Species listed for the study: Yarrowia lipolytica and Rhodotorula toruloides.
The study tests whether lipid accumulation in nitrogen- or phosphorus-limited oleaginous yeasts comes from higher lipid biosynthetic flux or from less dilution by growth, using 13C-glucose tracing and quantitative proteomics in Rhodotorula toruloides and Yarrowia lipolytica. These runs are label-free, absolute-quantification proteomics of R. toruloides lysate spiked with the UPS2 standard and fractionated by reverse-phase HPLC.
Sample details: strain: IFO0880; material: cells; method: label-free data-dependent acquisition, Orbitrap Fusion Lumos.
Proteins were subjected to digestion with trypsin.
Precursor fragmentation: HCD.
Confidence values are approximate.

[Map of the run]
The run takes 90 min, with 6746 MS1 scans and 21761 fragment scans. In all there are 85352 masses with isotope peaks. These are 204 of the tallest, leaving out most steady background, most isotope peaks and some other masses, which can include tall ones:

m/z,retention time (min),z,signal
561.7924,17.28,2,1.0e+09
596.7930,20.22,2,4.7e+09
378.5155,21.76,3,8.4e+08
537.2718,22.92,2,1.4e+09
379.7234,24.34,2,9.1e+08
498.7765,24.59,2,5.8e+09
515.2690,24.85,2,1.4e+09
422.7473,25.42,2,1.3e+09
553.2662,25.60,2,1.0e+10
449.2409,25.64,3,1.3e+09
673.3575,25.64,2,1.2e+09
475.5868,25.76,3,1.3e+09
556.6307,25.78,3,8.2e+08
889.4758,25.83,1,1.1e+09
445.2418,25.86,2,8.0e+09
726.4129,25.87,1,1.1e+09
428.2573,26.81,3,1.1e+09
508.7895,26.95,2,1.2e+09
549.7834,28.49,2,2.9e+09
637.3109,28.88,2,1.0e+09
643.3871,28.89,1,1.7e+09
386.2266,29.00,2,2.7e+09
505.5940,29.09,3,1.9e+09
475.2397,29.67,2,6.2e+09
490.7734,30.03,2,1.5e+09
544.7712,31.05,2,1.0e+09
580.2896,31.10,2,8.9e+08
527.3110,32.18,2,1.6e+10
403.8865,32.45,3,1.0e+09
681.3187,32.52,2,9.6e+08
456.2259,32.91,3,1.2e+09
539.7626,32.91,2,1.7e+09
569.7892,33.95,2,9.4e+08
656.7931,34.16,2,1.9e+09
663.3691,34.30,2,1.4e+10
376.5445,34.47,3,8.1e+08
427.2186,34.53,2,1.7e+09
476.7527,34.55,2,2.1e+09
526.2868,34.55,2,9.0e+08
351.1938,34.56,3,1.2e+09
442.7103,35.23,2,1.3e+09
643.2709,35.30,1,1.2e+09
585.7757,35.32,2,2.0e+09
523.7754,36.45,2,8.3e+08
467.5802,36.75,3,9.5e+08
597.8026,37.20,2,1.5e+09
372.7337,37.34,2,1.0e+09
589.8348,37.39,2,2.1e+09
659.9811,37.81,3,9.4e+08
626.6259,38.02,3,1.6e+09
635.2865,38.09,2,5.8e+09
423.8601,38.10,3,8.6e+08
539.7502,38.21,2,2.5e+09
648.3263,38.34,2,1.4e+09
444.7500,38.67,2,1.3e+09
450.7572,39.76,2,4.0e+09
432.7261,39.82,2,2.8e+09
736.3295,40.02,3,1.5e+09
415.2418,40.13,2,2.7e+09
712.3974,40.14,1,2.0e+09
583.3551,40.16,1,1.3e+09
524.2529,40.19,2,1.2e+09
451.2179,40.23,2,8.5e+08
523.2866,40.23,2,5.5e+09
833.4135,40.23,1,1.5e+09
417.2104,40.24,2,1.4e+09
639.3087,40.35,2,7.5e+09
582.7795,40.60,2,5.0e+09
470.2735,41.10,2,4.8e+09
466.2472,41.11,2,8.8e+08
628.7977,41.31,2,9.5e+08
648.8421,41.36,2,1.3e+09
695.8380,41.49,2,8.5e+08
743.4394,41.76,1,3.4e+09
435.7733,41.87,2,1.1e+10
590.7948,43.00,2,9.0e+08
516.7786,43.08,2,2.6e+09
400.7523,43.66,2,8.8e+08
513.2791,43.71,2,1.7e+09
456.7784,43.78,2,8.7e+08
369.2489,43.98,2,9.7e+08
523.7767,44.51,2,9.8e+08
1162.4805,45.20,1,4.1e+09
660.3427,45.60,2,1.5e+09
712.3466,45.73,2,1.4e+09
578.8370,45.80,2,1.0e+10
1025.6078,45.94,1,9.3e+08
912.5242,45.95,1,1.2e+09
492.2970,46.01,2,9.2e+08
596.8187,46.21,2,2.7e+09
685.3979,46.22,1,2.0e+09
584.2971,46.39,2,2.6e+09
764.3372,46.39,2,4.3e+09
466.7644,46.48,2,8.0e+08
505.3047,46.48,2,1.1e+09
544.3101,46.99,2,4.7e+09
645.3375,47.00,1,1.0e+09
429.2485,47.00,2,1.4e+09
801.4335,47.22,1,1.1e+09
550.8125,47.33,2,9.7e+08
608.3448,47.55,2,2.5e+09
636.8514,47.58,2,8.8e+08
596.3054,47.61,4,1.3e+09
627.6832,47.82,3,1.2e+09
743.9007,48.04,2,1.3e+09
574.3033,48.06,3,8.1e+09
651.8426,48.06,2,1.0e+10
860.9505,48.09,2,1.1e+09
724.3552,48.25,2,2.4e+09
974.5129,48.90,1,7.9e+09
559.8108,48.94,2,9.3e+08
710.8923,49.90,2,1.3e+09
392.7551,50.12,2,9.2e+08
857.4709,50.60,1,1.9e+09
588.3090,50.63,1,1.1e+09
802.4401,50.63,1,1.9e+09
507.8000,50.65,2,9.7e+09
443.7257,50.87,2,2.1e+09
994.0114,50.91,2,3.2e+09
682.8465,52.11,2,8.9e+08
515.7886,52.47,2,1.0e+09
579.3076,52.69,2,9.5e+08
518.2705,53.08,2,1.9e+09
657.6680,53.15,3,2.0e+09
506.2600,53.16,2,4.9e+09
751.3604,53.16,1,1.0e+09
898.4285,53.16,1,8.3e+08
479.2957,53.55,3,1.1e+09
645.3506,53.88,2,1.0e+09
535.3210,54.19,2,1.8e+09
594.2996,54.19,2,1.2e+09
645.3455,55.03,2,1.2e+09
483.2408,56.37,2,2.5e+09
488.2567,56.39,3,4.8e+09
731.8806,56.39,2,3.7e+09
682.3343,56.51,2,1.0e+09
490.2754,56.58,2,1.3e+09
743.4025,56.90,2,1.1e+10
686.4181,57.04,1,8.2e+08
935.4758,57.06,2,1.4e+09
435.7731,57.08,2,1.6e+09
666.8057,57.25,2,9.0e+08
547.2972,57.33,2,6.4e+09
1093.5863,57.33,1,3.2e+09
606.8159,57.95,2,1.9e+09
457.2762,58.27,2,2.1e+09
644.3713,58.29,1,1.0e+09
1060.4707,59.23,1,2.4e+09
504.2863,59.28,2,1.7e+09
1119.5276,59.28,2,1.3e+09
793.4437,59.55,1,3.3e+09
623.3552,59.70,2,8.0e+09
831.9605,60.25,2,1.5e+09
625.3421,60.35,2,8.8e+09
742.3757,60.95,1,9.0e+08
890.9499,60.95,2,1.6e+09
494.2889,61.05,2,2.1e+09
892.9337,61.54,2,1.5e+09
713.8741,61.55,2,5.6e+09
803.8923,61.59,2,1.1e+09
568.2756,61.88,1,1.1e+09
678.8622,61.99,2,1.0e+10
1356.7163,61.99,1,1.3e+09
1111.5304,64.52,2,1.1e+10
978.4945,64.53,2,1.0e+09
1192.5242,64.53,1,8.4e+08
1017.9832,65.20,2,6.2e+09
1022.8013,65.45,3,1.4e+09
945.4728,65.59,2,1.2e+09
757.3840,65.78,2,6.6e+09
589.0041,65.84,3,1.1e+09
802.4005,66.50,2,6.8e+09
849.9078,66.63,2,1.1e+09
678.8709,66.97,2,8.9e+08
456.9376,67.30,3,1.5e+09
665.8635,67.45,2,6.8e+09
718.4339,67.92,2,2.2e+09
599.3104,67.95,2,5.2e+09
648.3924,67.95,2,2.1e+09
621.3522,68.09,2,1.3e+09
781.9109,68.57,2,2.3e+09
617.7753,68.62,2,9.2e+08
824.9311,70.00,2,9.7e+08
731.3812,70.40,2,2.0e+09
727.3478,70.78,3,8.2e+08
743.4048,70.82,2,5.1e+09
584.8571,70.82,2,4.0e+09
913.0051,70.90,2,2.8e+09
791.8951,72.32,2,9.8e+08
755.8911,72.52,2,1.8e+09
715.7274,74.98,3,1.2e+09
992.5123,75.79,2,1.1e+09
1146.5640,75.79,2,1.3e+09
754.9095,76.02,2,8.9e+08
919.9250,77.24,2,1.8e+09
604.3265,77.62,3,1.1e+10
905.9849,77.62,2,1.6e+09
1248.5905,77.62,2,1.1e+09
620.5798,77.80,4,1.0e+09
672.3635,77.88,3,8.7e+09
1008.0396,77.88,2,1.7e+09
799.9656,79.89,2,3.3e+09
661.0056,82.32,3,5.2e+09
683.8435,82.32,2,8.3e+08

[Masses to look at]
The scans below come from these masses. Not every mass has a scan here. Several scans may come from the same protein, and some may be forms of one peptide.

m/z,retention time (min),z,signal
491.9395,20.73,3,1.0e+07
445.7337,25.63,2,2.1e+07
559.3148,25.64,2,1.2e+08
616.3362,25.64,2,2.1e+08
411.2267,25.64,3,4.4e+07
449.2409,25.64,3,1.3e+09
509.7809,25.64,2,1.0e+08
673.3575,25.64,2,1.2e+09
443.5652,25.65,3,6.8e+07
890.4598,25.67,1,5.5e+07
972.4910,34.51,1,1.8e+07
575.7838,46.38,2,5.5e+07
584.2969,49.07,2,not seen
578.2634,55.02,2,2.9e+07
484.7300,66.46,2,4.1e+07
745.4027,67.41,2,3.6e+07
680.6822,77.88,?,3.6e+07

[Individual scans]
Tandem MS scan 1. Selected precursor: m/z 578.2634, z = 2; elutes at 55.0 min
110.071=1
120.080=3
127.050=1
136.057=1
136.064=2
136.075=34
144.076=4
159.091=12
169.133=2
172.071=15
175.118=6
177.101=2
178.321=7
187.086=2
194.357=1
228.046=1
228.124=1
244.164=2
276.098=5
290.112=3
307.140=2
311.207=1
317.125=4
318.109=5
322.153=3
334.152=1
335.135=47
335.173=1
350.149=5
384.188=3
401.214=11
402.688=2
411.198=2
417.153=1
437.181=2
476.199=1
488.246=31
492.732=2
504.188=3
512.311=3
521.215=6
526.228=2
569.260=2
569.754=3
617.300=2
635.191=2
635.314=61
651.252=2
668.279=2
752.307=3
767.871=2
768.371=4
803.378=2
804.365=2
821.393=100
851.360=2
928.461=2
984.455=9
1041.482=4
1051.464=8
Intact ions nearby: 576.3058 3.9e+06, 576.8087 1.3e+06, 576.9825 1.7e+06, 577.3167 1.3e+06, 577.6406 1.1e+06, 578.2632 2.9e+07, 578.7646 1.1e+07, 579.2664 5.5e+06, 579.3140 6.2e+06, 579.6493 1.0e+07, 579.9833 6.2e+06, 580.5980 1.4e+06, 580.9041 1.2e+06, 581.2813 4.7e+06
Ion assignments: y1 +R (175.12), y3 +PE (401.21), y4 +S (488.25), y5 +F (635.31), y6 +W (821.39), y6²⁺ (411.20), y7 +Y (984.46), y7²⁺ (492.73), y8 +G (1041.48), b2 +NG (172.07), b3 +Y (335.14), b4 +W (521.22), b5 +F (668.28), y3-NH3 (384.19), y5-H2O (617.30), y6-H2O (803.38), y6-NH3 (804.37), y6-NH3²⁺ (402.69), b3-H2O (317.13), b3-NH3 (318.11), b4-NH3 (504.19), b5-NH3 (651.25), a2 (144.08), a3 (307.14), prec-H2O²⁺ (569.26), prec-NH3²⁺ (569.75), internal YW-CO (322.15), internal WF (334.15), internal YW (350.15), imm F (120.08), imm Y (136.08), imm W (159.09)
Match: NGYWFSPER
Match confidence: 99%
Protein: Argininosuccinate synthase (RHTO0S_04e10814g, A0A061AQK2)

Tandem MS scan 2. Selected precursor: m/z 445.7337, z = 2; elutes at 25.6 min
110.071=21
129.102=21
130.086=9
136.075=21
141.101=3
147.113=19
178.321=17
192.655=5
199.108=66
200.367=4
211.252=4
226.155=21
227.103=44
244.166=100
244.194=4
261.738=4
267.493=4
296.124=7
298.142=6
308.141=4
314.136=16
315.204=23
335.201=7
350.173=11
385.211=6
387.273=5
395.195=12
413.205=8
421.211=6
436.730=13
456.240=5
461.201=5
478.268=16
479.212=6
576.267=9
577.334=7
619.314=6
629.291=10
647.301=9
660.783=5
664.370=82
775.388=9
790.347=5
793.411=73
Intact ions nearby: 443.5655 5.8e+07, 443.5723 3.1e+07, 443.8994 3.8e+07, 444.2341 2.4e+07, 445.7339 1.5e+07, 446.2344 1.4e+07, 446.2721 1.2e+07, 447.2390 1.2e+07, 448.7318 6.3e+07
Ion assignments: y1 +K (147.11), y2 +P (244.17), y3 +A (315.20), y4 +Y (478.27), y5 +V (577.33), y6 +S (664.37), y7 +E (793.41), b2 +PE (227.10), b3 +S (314.14), b4 +V (413.21), b5 +Y (576.27), b6 +A (647.30), y1-H2O (129.10), y1-NH3 (130.09), y2-H2O (226.16), y7-H2O (775.39), b3-H2O (296.12), b4-H2O (395.20), b6-H2O (629.29), a2 (199.11), a4 (385.21), a6 (619.31), prec-H2O²⁺ (436.73), internal SVY (350.17), internal SVYA (421.21), internal ESVY (479.21), imm Y (136.08)
Match: PESVYAPK
Match confidence: 99%
Protein: Argininosuccinate synthase (RHTO0S_04e10814g, A0A061AQK2)

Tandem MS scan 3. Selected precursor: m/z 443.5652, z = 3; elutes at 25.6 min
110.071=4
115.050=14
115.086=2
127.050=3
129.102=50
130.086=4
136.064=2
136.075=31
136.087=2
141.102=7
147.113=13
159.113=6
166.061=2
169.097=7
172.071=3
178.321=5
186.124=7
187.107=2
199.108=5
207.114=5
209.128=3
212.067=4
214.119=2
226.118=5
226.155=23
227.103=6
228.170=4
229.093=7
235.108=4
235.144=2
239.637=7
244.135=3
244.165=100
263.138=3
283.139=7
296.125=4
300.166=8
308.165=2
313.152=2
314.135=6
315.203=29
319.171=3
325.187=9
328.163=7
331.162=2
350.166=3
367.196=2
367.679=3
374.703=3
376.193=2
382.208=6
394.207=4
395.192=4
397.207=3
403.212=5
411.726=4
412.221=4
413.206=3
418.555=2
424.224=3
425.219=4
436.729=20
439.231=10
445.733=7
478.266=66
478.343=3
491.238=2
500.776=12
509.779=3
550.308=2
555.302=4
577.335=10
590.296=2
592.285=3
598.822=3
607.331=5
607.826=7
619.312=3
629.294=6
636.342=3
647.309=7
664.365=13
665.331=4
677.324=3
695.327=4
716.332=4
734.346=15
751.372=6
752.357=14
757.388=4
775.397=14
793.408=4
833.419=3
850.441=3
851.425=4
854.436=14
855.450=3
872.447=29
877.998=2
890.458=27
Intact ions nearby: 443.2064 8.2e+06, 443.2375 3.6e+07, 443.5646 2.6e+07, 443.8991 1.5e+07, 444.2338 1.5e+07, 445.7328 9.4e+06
Relative to scan 2, this peptide measures about 438.22 Da heavier. The peaks in common include that scan's y1, y2, y3, y4, y5, y6 and y7. Moved by the same mass: scan 2's b2 to 665.33 (b7 here), b3 to 752.36 (b8 here), b4 to 851.43 (b9 here).
Ion assignments: y1 +K (147.11), y2 +P (244.17), y3 +A (315.20), y4 +Y (478.27), y4²⁺ (239.64), y5 +V (577.34), y6 +S (664.37), y7 +E (793.41), y7²⁺ (397.21), y8 +P (890.46), y8²⁺ (445.73), y9²⁺ +K (509.78), y11²⁺ +N[-17.0265]V (607.83), y12²⁺ +G (636.34), b2 +GG (115.05), b3 +N[-17.0265] (212.07), b5 +VK (439.23), b7 +PE (665.33), b8 +S (752.36), b9 +V (851.43), y1-H2O (129.10), y1-NH3 (130.09), y2-H2O (226.16), y7-H2O (775.40), y8-H2O (872.45), y8-H2O²⁺ (436.73), y9-H2O²⁺ (500.78), y10-H2O²⁺ (550.31), y11-H2O²⁺ (598.82), b7-H2O (647.31), b8-H2O (734.35), b8-H2O²⁺ (367.68), b9-H2O (833.42), internal AP-CO (141.10), internal SV-CO (159.11), internal AP (169.10), internal SV (187.11), internal PE-CO (199.11), internal YA-CO (207.11), internal PE (227.10), internal VK (228.17), internal YA (235.11), internal VY-CO (235.14), internal VY (263.14), internal PES-H2O (296.13), internal PES (314.14), internal N[-17.0265]VK (325.19), internal GN[-17.0265]VK (382.21), internal PESV (413.21), imm Y (136.08)
Match: GGN[-17.0265]VKPESVYAPK
Match confidence: 65%
Other possibilities: other, probability 35%
Protein: Argininosuccinate synthase (RHTO0S_04e10814g, A0A061AQK2), if the peptide is right

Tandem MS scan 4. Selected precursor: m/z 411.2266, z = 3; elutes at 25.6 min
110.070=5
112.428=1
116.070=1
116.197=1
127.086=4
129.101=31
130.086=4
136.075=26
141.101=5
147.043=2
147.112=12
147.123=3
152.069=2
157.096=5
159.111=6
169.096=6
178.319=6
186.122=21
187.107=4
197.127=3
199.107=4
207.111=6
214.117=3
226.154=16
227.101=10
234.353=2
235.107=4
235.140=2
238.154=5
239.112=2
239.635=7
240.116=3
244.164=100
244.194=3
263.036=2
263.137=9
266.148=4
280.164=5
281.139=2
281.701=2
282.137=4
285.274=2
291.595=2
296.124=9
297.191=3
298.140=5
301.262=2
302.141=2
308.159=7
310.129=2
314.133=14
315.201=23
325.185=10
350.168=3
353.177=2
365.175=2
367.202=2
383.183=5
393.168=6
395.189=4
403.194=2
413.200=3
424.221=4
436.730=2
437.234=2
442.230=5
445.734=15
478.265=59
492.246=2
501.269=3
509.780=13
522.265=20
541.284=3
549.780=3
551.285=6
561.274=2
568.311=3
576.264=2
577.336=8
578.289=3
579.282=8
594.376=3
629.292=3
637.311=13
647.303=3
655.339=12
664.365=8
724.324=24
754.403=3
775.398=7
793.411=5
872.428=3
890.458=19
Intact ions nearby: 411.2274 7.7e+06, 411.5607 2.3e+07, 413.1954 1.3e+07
Relative to scan 2, the neutral mass is about 341.21 Da heavier. Recurring here: scan 2's y1, y2, y3, y4, y5, y6 and y7. Shifted by that mass: that scan's b2 to 568.31 (b5 here), b3 to 655.34 (b6 here), b4 to 754.40 (b7 here).
Ion assignments: y1 +K (147.11), y2 +P (244.16), y3 +A (315.20), y4 +Y (478.27), y4²⁺ (239.64), y5 +V (577.34), y6 +S (664.37), y7 +E (793.41), y8 +P (890.46), y8²⁺ (445.73), y9²⁺ +K (509.78), b2 +NV (214.12), b5 +KPE (568.31), b6 +S (655.34), b7 +V (754.40), y1-H2O (129.10), y1-NH3 (130.09), y2-H2O (226.15), y3-H2O (297.19), y7-H2O (775.40), y8-H2O²⁺ (436.73), y9-NH3²⁺ (501.27), b3-NH3 (325.19), b5-NH3 (551.29), a2 (186.12), internal AP-CO (141.10), internal SV-CO (159.11), internal AP (169.10), internal SV (187.11), internal PE-CO (199.11), internal YA-CO (207.11), internal PE (227.10), internal YA (235.11), internal VY (263.14), internal PES-H2O (296.12), internal PES (314.13), internal SVY (350.17), internal PESV (413.20), internal KPES (442.23), internal PESVY (576.26), internal PESVYA (647.30), imm Y (136.08), y8-H2O²⁺ M+1 (437.23)
Match: NVKPESVYAPK
Match confidence: 99%
Protein: Argininosuccinate synthase (RHTO0S_04e10814g, A0A061AQK2)

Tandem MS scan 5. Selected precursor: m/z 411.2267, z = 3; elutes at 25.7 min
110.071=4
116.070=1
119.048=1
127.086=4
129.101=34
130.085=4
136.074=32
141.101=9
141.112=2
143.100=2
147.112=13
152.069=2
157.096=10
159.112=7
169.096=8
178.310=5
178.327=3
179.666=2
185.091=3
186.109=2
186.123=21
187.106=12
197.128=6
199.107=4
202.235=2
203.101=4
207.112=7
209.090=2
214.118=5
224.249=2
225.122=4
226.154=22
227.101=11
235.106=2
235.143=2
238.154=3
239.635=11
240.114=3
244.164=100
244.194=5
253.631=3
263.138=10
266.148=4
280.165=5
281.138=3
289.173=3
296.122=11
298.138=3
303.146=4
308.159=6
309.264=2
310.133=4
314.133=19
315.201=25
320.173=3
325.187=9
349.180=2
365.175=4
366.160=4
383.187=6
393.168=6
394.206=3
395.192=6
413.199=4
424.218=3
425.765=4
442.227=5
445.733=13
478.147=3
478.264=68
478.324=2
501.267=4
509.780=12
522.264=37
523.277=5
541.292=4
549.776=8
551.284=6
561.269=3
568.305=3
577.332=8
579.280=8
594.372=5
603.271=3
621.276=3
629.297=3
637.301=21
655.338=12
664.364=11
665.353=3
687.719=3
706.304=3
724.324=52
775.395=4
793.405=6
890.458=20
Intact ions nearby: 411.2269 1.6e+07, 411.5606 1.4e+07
The same precursor as scan 4 and at about the same time. The peaks in common include scan 4's y4, y4²⁺, y5, y6, y7, y8, y8²⁺ and y9²⁺.
Ion assignments: y1 +K (147.11), y2 +P (244.16), y3 +A (315.20), y4 +Y (478.26), y4²⁺ (239.64), y5 +V (577.33), y5²⁺ (289.17), y6 +S (664.36), y7 +E (793.41), y8 +P (890.46), y8²⁺ (445.73), y9²⁺ +K (509.78), b2 +NV (214.12), b5 +KPE (568.31), b6 +S (655.34), y1-H2O (129.10), y1-NH3 (130.09), y2-H2O (226.15), y7-H2O (775.40), y9-NH3²⁺ (501.27), b3-NH3 (325.19), b5-NH3 (551.28), a2 (186.12), internal AP-CO (141.10), internal SV-CO (159.11), internal AP (169.10), internal SV (187.11), internal PE-CO (199.11), internal YA-CO (207.11), internal PE-H2O (209.09), internal PE (227.10), internal YA (235.11), internal VY-CO (235.14), internal VY (263.14), internal PES-H2O (296.12), internal PES (314.13), internal PESV (413.20), internal KPES (442.23), imm Y (136.07)
Match: NVKPESVYAPK
Match confidence: 99%
Protein: Argininosuccinate synthase (RHTO0S_04e10814g, A0A061AQK2)

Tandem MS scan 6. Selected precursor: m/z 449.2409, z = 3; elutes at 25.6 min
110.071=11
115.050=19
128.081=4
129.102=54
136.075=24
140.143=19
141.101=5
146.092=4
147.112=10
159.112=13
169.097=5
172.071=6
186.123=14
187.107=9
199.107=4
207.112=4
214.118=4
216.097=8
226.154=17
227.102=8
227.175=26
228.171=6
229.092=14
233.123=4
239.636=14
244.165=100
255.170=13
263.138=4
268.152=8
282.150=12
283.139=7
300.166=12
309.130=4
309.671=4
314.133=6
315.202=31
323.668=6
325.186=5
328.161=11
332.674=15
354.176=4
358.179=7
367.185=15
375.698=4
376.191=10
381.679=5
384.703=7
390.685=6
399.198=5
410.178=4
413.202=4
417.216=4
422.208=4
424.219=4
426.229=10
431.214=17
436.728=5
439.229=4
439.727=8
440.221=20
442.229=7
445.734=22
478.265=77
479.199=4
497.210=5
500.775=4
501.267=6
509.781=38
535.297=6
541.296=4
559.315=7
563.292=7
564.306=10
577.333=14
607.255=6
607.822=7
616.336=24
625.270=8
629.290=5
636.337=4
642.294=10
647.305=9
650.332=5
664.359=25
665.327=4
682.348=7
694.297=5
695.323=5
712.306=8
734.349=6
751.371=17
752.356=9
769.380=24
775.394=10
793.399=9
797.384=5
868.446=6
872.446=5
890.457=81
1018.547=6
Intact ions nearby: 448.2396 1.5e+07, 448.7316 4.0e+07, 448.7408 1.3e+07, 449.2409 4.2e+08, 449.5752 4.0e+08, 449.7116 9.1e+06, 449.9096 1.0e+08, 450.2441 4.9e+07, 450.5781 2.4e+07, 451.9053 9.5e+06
Relative to scan 5, the neutral mass is about 114.04 Da heavier. The two peak together, so the shorter may have broken off the longer in the ion source. Recurring here: scan 5's y4, y4²⁺, y5, y6, y7, y8, y8²⁺ and y9²⁺. Moved by the same mass: scan 5's b2 to 328.16 (b4 here), b5 to 682.35 (b7 here), b6 to 769.38 (b8 here).
Ion assignments: y1 +K (147.11), y2 +P (244.17), y3 +A (315.20), y4 +Y (478.27), y4²⁺ (239.64), y5 +V (577.33), y6 +S (664.36), y7 +E (793.40), y8 +P (890.46), y8²⁺ (445.73), y9 +K (1018.55), y9²⁺ (509.78), y10²⁺ +V (559.32), y11²⁺ +N (616.34), b2 +GG (115.05), b3 +N (229.09), b4 +V (328.16), b7 +KPE (682.35), b8 +S (769.38), b9 +V (868.45), y1-H2O (129.10), y2-H2O (226.15), y7-H2O (775.39), y8-H2O (872.45), y8-H2O²⁺ (436.73), y9-H2O²⁺ (500.78), y9-NH3²⁺ (501.27), y11-NH3²⁺ (607.82), y12-NH3²⁺ (636.34), b5-NH3 (439.23), b6-H2O (535.30), b6-H2O²⁺ (268.15), b7-NH3 (665.33), b7-H2O²⁺ (332.67), b8-H2O (751.37), b8-NH3 (752.36), b8-H2O²⁺ (376.19), a4 (300.17), internal AP-CO (141.10), internal SV-CO (159.11), internal AP (169.10), internal GN (172.07), internal NV-CO (186.12), internal SV (187.11), internal PE-CO (199.11), internal NV (214.12), internal PE (227.10), internal VK (228.17), internal VY (263.14), internal PES (314.13), internal PESV (413.20), internal KPES (442.23), internal PESVYA (647.31), imm Y (136.08)
Match: GGNVKPESVYAPK
Match confidence: 99%
Protein: Argininosuccinate synthase (RHTO0S_04e10814g, A0A061AQK2)

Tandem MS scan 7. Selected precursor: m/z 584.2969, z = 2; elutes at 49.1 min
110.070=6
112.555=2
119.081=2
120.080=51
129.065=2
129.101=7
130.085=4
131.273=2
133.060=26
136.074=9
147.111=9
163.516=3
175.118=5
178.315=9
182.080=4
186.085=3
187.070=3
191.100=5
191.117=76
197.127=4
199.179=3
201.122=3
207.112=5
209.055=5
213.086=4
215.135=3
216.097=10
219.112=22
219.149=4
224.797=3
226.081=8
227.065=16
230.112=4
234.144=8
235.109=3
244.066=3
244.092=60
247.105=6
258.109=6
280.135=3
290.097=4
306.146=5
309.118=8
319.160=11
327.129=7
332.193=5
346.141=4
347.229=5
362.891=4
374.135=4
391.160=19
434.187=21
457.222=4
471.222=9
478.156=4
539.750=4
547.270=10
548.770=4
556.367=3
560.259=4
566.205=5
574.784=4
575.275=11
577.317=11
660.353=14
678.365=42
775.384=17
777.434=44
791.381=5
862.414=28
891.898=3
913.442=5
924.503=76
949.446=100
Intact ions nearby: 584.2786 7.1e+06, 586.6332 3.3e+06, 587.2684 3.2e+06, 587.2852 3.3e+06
Ion assignments: y1 +K (147.11), y2 +S (234.14), y3 +L (347.23), y5 +TE (577.32), y6 +T (678.37), y7 +V (777.43), y8 +F (924.50), b2 +DQ (244.09), b3 +F (391.16), y1-H2O (129.10), y1-NH3 (130.09), y6-H2O (660.35), b2-H2O (226.08), b2-NH3 (227.07), b3-NH3 (374.14), a2 (216.10), internal VT (201.12), imm F (120.08)
Match: DQFVTTELSK
Match confidence: 99%
Protein: Argininosuccinate synthase (RHTO0S_04e10814g, A0A061AQK2)
Probable co-eluting peptide: AFSSDLIDGDK/2 at m/z 584.28, with b2 (219.11), b3 (306.15), y3 (319.16), y4 (434.19), y5 (547.27), y7 (775.38), y8 (862.41), y9 (949.45)

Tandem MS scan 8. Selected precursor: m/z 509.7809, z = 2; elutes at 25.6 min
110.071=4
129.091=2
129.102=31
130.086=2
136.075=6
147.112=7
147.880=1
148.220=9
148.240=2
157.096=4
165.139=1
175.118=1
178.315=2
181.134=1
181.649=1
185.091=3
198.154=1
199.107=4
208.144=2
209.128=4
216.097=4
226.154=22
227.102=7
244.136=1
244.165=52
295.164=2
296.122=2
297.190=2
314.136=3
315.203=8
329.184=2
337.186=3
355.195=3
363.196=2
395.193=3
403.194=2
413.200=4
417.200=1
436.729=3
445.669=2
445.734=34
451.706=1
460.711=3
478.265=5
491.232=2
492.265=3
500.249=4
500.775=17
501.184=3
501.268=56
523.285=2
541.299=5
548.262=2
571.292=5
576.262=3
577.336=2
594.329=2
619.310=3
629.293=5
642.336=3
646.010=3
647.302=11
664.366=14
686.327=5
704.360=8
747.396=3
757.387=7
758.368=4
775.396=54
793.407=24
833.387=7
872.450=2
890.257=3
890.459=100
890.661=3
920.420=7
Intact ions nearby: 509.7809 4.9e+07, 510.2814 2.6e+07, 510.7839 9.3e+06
Against scan 2, the neutral mass is about 128.09 Da heavier. Recurring here: scan 2's y1, y2, y3, y4, y5, y6 and y7. Moved by the same mass: scan 2's b2 to 355.20 (b3 here), b4 to 541.30 (b5 here), b5 to 704.36 (b6 here), b6 to 775.40 (b7 here).
Ion assignments: y1 +K (147.11), y2 +P (244.17), y3 +A (315.20), y4 +Y (478.27), y5 +V (577.34), y6 +S (664.37), y7 +E (793.41), y8 +P (890.46), y8²⁺ (445.73), b2 +KP (226.15), b3 +E (355.20), b5 +SV (541.30), b6 +Y (704.36), b7 +A (775.40), b8 +P (872.45), b8²⁺ (436.73), y1-H2O (129.10), y1-NH3 (130.09), y3-H2O (297.19), b2-H2O (208.14), b2-NH3 (209.13), b3-H2O (337.19), b5-H2O (523.29), b7-H2O (757.39), b7-NH3 (758.37), prec-H2O²⁺ (500.78), prec-NH3²⁺ (501.27), internal PE-CO (199.11), internal PE (227.10), internal PES-H2O (296.12), internal PES (314.14), internal PESV (413.20), internal PESVY (576.26), internal PESVYA (647.30), imm Y (136.08)
Match: KPESVYAPK
Match confidence: 99%
Protein: Argininosuccinate synthase (RHTO0S_04e10814g, A0A061AQK2)

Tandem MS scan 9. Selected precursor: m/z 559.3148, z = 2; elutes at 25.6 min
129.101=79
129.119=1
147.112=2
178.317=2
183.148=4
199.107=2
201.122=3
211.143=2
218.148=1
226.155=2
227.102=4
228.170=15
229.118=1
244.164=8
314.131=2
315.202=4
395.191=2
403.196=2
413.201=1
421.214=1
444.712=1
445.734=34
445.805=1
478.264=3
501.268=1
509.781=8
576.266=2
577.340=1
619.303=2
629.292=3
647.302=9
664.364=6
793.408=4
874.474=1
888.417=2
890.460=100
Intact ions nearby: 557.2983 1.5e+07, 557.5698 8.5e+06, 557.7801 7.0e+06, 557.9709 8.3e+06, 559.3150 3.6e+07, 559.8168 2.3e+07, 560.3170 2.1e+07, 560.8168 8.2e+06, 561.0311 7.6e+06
Compared with scan 8, this peptide measures about 99.07 Da heavier. The two peak together, so the shorter may have broken off the longer in the ion source. The peaks in common include scan 8's y2, y3, y4, y5, y6, y7, y8 and y8²⁺. Moved by the same mass: that scan's b7 to 874.47 (b8 here).
Ion assignments: y1 +K (147.11), y2 +P (244.16), y3 +A (315.20), y4 +Y (478.26), y5 +V (577.34), y6 +S (664.36), y7 +E (793.41), y8 +P (890.46), y8²⁺ (445.73), y9²⁺ +K (509.78), b2 +VK (228.17), b8 (874.47), y1-H2O (129.10), y2-H2O (226.16), y9-NH3²⁺ (501.27), b2-NH3 (211.14), internal PE-CO (199.11), internal PE (227.10), internal PES (314.13), internal PESV (413.20), internal PESVY (576.27), internal PESVYA (647.30)
Match: VKPESVYAPK
Match confidence: 99%
Protein: Argininosuccinate synthase (RHTO0S_04e10814g, A0A061AQK2)

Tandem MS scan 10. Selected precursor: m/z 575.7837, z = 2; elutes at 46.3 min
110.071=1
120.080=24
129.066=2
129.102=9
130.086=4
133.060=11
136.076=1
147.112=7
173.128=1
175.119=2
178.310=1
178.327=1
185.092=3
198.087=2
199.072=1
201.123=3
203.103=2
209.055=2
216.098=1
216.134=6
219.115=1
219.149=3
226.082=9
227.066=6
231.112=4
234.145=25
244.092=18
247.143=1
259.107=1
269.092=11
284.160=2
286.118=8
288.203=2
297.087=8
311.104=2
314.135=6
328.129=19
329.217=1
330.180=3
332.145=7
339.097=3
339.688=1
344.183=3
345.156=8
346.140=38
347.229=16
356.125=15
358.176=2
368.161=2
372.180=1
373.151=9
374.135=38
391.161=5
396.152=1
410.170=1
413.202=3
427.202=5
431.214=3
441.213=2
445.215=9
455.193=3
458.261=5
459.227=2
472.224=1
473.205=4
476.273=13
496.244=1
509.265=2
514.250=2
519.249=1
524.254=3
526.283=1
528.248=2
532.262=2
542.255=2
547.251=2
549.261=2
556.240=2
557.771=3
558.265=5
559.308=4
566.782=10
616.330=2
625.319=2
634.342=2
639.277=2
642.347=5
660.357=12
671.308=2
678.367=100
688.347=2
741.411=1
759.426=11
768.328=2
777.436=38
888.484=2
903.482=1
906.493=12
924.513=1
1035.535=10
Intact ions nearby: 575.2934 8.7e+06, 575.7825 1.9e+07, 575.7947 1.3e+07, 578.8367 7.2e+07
Against scan 7, this peptide measures about 17.03 Da lighter. Shared peaks include that scan's y1, y2, y3, y6, y7 and y8. Moved by the same mass: that scan's b2 to 227.07, b3 to 374.14.
Ion assignments: y1 +K (147.11), y2 +S (234.15), y3 +L (347.23), y4 +E (476.27), y6 +TT (678.37), y6²⁺ (339.69), y7 +V (777.44), y8 +F (924.51), y9 +Q[-17.0265] (1035.54), b2 +DQ[-17.0265] (227.07), b3 +F (374.14), b4 +V (473.21), y1-H2O (129.10), y1-NH3 (130.09), y2-H2O (216.13), y3-H2O (329.22), y4-H2O (458.26), y5-H2O (559.31), y6-H2O (660.36), y7-H2O (759.43), y8-H2O (906.49), y9-H2O²⁺ (509.27), b2-H2O (209.06), b3-H2O (356.13), b4-H2O (455.19), b5-H2O (556.24), a2 (199.07), a3 (346.14), prec-H2O²⁺ (566.78), internal VT-CO (173.13), internal TT-H2O (185.09), internal VT (201.12), internal TT (203.10), internal FV-CO (219.15), internal Q[-17.0265]F-CO (231.11), internal FV (247.14), internal Q[-17.0265]F (259.11), internal TTE-H2O (314.14), internal TTE (332.15), internal TEL (344.18), internal Q[-17.0265]FV (358.18), internal VTTE (431.21), internal Q[-17.0265]FVT (459.23), imm F (120.08)
Match: DQ[-17.0265]FVTTELSK
Match confidence: 65%
Other possibilities: other, probability 35%
Protein: Argininosuccinate synthase (RHTO0S_04e10814g, A0A061AQK2), if the peptide is right

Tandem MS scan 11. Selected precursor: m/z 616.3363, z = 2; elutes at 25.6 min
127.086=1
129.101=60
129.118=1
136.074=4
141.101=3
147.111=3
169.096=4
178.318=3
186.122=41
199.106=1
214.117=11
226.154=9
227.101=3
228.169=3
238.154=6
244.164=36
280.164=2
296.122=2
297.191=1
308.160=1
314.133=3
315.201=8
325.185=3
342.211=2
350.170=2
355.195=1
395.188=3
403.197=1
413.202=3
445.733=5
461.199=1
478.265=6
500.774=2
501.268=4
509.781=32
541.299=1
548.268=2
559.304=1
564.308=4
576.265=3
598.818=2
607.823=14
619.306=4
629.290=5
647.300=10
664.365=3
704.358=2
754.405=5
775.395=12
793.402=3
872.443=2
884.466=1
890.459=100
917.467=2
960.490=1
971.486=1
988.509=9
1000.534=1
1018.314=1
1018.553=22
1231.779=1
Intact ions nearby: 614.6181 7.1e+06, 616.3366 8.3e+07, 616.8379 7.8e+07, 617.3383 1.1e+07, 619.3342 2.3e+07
The same neutral mass as scan 4, in a different charge state and at about the same time. Shared peaks include scan 4's y2, y3, y4, y6, y7, y8, y8²⁺ and y9²⁺.
Ion assignments: y1 +K (147.11), y2 +P (244.16), y3 +A (315.20), y4 +Y (478.27), y6 +SV (664.37), y7 +E (793.40), y8 +P (890.46), y8²⁺ (445.73), y9 +K (1018.55), y9²⁺ (509.78), b2 +NV (214.12), b3 +K (342.21), b7 (754.41), b8 +Y (917.47), b9 +A (988.51), y1-H2O (129.10), y2-H2O (226.15), y3-H2O (297.19), y7-H2O (775.40), y8-H2O (872.44), y9-H2O (1000.53), y9-H2O²⁺ (500.77), y9-NH3²⁺ (501.27), b3-NH3 (325.19), b9-NH3 (971.49), a2 (186.12), prec-NH3²⁺ (607.82), internal AP-CO (141.10), internal AP (169.10), internal PE-CO (199.11), internal PE (227.10), internal VK (228.17), internal PES-H2O (296.12), internal PES (314.13), internal SVY (350.17), internal KPE (355.20), internal PESV (413.20), internal PESVY (576.27), internal PESVYA (647.30), imm Y (136.07)
Match: NVKPESVYAPK
Match confidence: 99%
Protein: Argininosuccinate synthase (RHTO0S_04e10814g, A0A061AQK2)

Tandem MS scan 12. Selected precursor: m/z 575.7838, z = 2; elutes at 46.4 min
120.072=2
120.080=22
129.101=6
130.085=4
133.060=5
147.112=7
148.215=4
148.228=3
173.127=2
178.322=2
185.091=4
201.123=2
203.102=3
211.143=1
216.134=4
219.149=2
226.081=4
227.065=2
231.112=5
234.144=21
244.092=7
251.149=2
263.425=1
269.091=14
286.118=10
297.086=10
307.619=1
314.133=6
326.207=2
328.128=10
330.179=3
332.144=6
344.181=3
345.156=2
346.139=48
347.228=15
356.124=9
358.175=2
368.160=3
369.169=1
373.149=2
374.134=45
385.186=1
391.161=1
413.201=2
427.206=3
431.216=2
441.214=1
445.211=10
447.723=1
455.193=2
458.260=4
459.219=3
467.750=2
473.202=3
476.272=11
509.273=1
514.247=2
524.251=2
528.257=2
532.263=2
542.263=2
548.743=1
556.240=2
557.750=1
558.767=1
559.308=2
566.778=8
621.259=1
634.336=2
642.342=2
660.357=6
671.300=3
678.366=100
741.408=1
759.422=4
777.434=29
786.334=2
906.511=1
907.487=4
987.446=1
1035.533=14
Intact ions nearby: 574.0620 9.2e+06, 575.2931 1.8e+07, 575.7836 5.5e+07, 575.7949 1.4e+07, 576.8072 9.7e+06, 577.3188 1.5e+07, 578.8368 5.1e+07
Ion assignments: nothing assigned
Match: no peptide assigned

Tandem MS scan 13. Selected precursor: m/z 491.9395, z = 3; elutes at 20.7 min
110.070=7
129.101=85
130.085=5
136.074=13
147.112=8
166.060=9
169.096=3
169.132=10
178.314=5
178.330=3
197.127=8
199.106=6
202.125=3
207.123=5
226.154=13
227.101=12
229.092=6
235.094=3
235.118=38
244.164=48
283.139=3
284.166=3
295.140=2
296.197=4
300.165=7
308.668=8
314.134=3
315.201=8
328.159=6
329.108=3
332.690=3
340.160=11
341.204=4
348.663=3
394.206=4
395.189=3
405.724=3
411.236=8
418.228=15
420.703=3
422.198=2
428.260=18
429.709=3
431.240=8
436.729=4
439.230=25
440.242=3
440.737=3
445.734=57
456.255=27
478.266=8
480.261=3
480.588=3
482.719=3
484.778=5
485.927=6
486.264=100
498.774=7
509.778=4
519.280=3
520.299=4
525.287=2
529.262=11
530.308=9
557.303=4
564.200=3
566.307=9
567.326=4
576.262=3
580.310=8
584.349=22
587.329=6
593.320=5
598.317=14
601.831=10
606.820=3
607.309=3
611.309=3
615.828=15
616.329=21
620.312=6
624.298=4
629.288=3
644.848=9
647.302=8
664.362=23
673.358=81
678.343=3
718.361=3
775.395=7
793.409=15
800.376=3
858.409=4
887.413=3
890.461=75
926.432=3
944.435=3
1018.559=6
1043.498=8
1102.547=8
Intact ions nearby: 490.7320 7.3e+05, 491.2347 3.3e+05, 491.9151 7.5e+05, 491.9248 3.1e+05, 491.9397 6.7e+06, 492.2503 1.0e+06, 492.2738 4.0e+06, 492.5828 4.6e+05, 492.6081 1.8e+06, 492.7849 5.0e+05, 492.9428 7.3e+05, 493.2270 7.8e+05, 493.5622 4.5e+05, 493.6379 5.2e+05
Against scan 6, the neutral mass is about 128.10 Da heavier. Recurring here: that scan's y4, y6, y7, y8, y8²⁺, y9, y9²⁺ and y11²⁺. Moved by the same mass: scan 6's b4 to 456.26 (b5 here).
Ion assignments: y1 +K (147.11), y2 +P (244.16), y3 +A (315.20), y4 +Y (478.27), y6 +SV (664.36), y6²⁺ (332.69), y7 +E (793.41), y8 +P (890.46), y8²⁺ (445.73), y9 +K (1018.56), y9²⁺ (509.78), y11²⁺ +NV (616.33), y12²⁺ +G (644.85), y13²⁺ +G (673.36), b5 (456.26), b6 +K (584.35), b7²⁺ +P (341.20), b8²⁺ +E (405.72), b10²⁺ +SV (498.77), b11²⁺ +Y (580.31), b12²⁺ +A (615.83), y1-H2O (129.10), y1-NH3 (130.09), y2-H2O (226.15), y7-H2O (775.40), y8-H2O²⁺ (436.73), b2-NH3 (169.10), b4-NH3 (340.16), b5-NH3 (439.23), b6-NH3 (567.33), b6-NH3²⁺ (284.17), b9-H2O²⁺ (440.24), b9-NH3²⁺ (440.74), b12-H2O²⁺ (606.82), b12-NH3²⁺ (607.31), a5 (428.26), prec-NH3³⁺ (486.26), internal PE-CO (199.11), internal PE (227.10), internal GGN (229.09), internal PES (314.13), internal GGNV (328.16), internal PESVY (576.26), internal PESVYA (647.30), imm Y (136.07)
Match: KGGNVKPESVYAPK
Match confidence: 99%
Protein: Argininosuccinate synthase (RHTO0S_04e10814g, A0A061AQK2)

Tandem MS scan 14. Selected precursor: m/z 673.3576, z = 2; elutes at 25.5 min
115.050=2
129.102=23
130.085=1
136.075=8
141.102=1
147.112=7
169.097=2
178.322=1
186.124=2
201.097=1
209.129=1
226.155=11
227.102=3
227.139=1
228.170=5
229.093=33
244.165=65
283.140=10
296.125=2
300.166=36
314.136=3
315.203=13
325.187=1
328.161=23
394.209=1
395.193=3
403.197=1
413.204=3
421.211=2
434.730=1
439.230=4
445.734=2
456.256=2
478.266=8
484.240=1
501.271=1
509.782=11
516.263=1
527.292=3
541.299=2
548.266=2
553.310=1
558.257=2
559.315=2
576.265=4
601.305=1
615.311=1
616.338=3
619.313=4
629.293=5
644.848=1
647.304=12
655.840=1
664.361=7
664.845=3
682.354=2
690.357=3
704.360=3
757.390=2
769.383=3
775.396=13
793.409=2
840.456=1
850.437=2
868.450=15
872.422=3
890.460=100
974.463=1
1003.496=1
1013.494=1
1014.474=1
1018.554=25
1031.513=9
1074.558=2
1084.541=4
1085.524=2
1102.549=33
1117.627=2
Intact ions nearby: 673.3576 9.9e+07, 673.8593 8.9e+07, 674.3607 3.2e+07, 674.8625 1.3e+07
The same neutral mass as scan 6, at another charge and at about the same time. Shared peaks include that scan's y6, y7, y8, y8²⁺, y9, y9²⁺, y10²⁺ and y11²⁺.
Ion assignments: y1 +K (147.11), y2 +P (244.17), y3 +A (315.20), y4 +Y (478.27), y6 +SV (664.36), y7 +E (793.41), y8 +P (890.46), y8²⁺ (445.73), y9 +K (1018.55), y9²⁺ (509.78), y10 +V (1117.63), y10²⁺ (559.32), y11²⁺ +N (616.34), y12²⁺ +G (644.85), b2 +GG (115.05), b3 +N (229.09), b4 +V (328.16), b5 +K (456.26), b6 +P (553.31), b7 +E (682.35), b8 +S (769.38), b9 +V (868.45), b9²⁺ (434.73), b10 +Y (1031.51), b10²⁺ (516.26), b11 +A (1102.55), y1-H2O (129.10), y1-NH3 (130.09), y2-H2O (226.16), y2-NH3 (227.14), y7-H2O (775.40), y9-NH3²⁺ (501.27), b5-NH3 (439.23), b9-H2O (850.44), b11-H2O (1084.54), b11-NH3 (1085.52), a3 (201.10), a4 (300.17), a9 (840.46), a11 (1074.56), prec-NH3²⁺ (664.85), internal AP-CO (141.10), internal AP (169.10), internal PE (227.10), internal VK (228.17), internal PES-H2O (296.13), internal PES (314.14), internal PESV (413.20), internal PESVY (576.27), internal PESVYA (647.30), imm Y (136.08)
Match: GGNVKPESVYAPK
Match confidence: 99%
Protein: Argininosuccinate synthase (RHTO0S_04e10814g, A0A061AQK2)

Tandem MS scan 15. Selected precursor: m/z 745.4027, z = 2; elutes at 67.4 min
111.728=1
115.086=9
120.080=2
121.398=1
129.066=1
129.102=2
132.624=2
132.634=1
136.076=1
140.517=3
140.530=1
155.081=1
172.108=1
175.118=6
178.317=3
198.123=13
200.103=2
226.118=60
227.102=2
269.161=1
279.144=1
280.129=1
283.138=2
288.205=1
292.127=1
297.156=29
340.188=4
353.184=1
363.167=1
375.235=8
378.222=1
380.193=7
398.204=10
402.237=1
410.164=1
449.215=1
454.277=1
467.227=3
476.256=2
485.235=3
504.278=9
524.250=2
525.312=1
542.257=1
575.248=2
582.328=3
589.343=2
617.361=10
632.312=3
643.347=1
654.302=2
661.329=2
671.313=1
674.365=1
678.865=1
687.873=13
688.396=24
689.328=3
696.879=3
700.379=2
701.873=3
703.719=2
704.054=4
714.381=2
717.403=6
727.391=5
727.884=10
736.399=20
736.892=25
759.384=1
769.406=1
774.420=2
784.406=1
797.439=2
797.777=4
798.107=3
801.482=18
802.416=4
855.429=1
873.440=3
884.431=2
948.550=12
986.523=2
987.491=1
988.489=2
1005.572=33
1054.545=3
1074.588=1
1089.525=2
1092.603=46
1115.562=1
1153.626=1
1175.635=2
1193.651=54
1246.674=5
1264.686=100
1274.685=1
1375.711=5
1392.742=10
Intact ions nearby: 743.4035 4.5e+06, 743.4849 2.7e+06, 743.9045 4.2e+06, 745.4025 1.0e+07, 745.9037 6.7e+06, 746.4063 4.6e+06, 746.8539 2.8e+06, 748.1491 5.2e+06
Ion assignments: y1 +R (175.12), y2 +I (288.21), y3 +S (375.24), y4 +E (504.28), y5 +I (617.36), y6 +A (688.40), y7 +I (801.48), y8 +F (948.55), y9 +G (1005.57), y10 +S (1092.60), y11 +T (1193.65), y12 +A (1264.69), y13 +Q (1392.74), y13²⁺ (696.88), b2 +PQ (226.12), b3 +A (297.16), b4 +T (398.20), b5 +S (485.24), b6 +G (542.26), b7 +F (689.33), b8 +I (802.42), b9 +A (873.44), b10 +I (986.52), b11 +E (1115.56), y10-H2O (1074.59), y11-H2O (1175.64), y12-H2O (1246.67), y13-NH3 (1375.71), y13-H2O²⁺ (687.87), b3-H2O (279.14), b3-NH3 (280.13), b4-H2O (380.19), b5-H2O (467.23), b6-H2O (524.25), b7-H2O (671.31), b8-H2O (784.41), b9-H2O (855.43), a2 (198.12), a3 (269.16), a7 (661.33), prec-H2O²⁺ (736.40), prec-NH3²⁺ (736.89), internal QA-CO (172.11), internal QA (200.10), internal SGF (292.13), imm F (120.08)
Match: PQATSGFIAIESIR
Match confidence: 99%
Protein: Argininosuccinate synthase (RHTO0S_04e10814g, A0A061AQK2)

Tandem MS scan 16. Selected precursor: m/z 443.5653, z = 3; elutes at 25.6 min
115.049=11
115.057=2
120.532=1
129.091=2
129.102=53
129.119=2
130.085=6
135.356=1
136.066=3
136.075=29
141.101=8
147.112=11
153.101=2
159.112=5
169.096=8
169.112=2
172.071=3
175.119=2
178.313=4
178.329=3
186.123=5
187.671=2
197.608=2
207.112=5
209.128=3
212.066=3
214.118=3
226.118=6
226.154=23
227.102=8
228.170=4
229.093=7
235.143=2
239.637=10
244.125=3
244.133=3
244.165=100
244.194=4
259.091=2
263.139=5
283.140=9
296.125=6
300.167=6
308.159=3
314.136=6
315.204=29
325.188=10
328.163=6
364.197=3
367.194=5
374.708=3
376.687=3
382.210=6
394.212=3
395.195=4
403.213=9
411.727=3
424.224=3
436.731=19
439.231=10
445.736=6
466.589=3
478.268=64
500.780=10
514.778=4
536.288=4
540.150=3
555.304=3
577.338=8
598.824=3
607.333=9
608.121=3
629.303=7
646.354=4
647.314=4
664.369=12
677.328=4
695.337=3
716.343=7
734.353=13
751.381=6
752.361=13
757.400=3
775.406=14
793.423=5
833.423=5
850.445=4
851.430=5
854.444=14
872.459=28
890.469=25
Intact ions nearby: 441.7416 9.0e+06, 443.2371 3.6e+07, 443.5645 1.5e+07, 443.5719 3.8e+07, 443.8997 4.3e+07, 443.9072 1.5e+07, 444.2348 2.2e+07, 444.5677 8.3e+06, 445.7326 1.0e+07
Ion assignments: nothing assigned
Match: none found

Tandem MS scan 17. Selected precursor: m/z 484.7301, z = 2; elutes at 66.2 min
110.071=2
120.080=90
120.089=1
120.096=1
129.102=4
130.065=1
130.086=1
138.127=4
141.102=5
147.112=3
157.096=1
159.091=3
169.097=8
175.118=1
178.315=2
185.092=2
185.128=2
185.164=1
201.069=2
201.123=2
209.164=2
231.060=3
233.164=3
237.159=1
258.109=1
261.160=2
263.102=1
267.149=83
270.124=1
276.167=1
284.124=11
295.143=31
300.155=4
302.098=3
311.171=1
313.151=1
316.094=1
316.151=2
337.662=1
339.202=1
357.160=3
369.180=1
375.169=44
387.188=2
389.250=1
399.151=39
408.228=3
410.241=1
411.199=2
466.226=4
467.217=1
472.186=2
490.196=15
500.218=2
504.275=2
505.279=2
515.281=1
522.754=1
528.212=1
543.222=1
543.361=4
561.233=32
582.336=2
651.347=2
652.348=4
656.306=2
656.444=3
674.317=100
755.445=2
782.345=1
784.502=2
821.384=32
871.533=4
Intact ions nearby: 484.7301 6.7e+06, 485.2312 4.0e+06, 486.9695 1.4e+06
Ion assignments: y1 +K (147.11), y2 +C[+125.0477] (375.17), y3 +D (490.20), y4 +A (561.23), y5 +L (674.32), y5²⁺ (337.66), y6 +F (821.38), y6²⁺ (411.20), b2 +FF (295.14), b3 +L (408.23), y1-H2O (129.10), y1-NH3 (130.09), y2-H2O (357.16), y3-H2O (472.19), y4-H2O (543.22), y5-H2O (656.31), a2 (267.15), internal LA (185.13), internal FL-CO (233.16), internal FL (261.16), internal LAD (300.16), internal LADC[+125.0477] (528.21), imm F (120.08)
Match: FFLADC[+125.0477]K
Match confidence: 99%
Protein: Argininosuccinate synthase (RHTO0S_04e10814g, A0A061AQK2)

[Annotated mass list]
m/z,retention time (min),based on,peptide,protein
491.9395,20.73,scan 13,KGGNVKPESVYAPK,Argininosuccinate synthase (A0A061AQK2)
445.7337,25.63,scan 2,PESVYAPK,Argininosuccinate synthase (A0A061AQK2)
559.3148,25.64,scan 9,VKPESVYAPK,Argininosuccinate synthase (A0A061AQK2)
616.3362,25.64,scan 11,NVKPESVYAPK,Argininosuccinate synthase (A0A061AQK2)
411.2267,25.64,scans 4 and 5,NVKPESVYAPK,Argininosuccinate synthase (A0A061AQK2)
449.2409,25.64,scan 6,GGNVKPESVYAPK,Argininosuccinate synthase (A0A061AQK2)
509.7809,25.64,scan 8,KPESVYAPK,Argininosuccinate synthase (A0A061AQK2)
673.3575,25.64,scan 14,GGNVKPESVYAPK,Argininosuccinate synthase (A0A061AQK2)
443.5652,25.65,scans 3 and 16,GGN[-17.0265]VKPESVYAPK (uncertain),"Argininosuccinate synthase (A0A061AQK2), if the peptide is right"
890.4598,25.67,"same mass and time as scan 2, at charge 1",PESVYAPK,Argininosuccinate synthase (A0A061AQK2)
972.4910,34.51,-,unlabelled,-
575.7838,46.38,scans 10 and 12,DQ[-17.0265]FVTTELSK (uncertain),"Argininosuccinate synthase (A0A061AQK2), if the peptide is right"
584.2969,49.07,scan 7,DQFVTTELSK,Argininosuccinate synthase (A0A061AQK2)
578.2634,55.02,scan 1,NGYWFSPER,Argininosuccinate synthase (A0A061AQK2)
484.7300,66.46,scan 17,FFLADC[+125.0477]K,Argininosuccinate synthase (A0A061AQK2)
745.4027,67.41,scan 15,PQATSGFIAIESIR,Argininosuccinate synthase (A0A061AQK2)
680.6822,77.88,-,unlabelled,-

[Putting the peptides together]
- Scans 1, 2, 4, 5, 6, 7, 8, 9, 11, 13, 14, 15 and 17: 10 peptides of Argininosuccinate synthase (RHTO0S_04e10814g, A0A061AQK2). These scans cover residues 65-71, 326-335, 339-347, 402-415 and 426-439 of its 442 residues. Scans 3 and 10 may belong here too.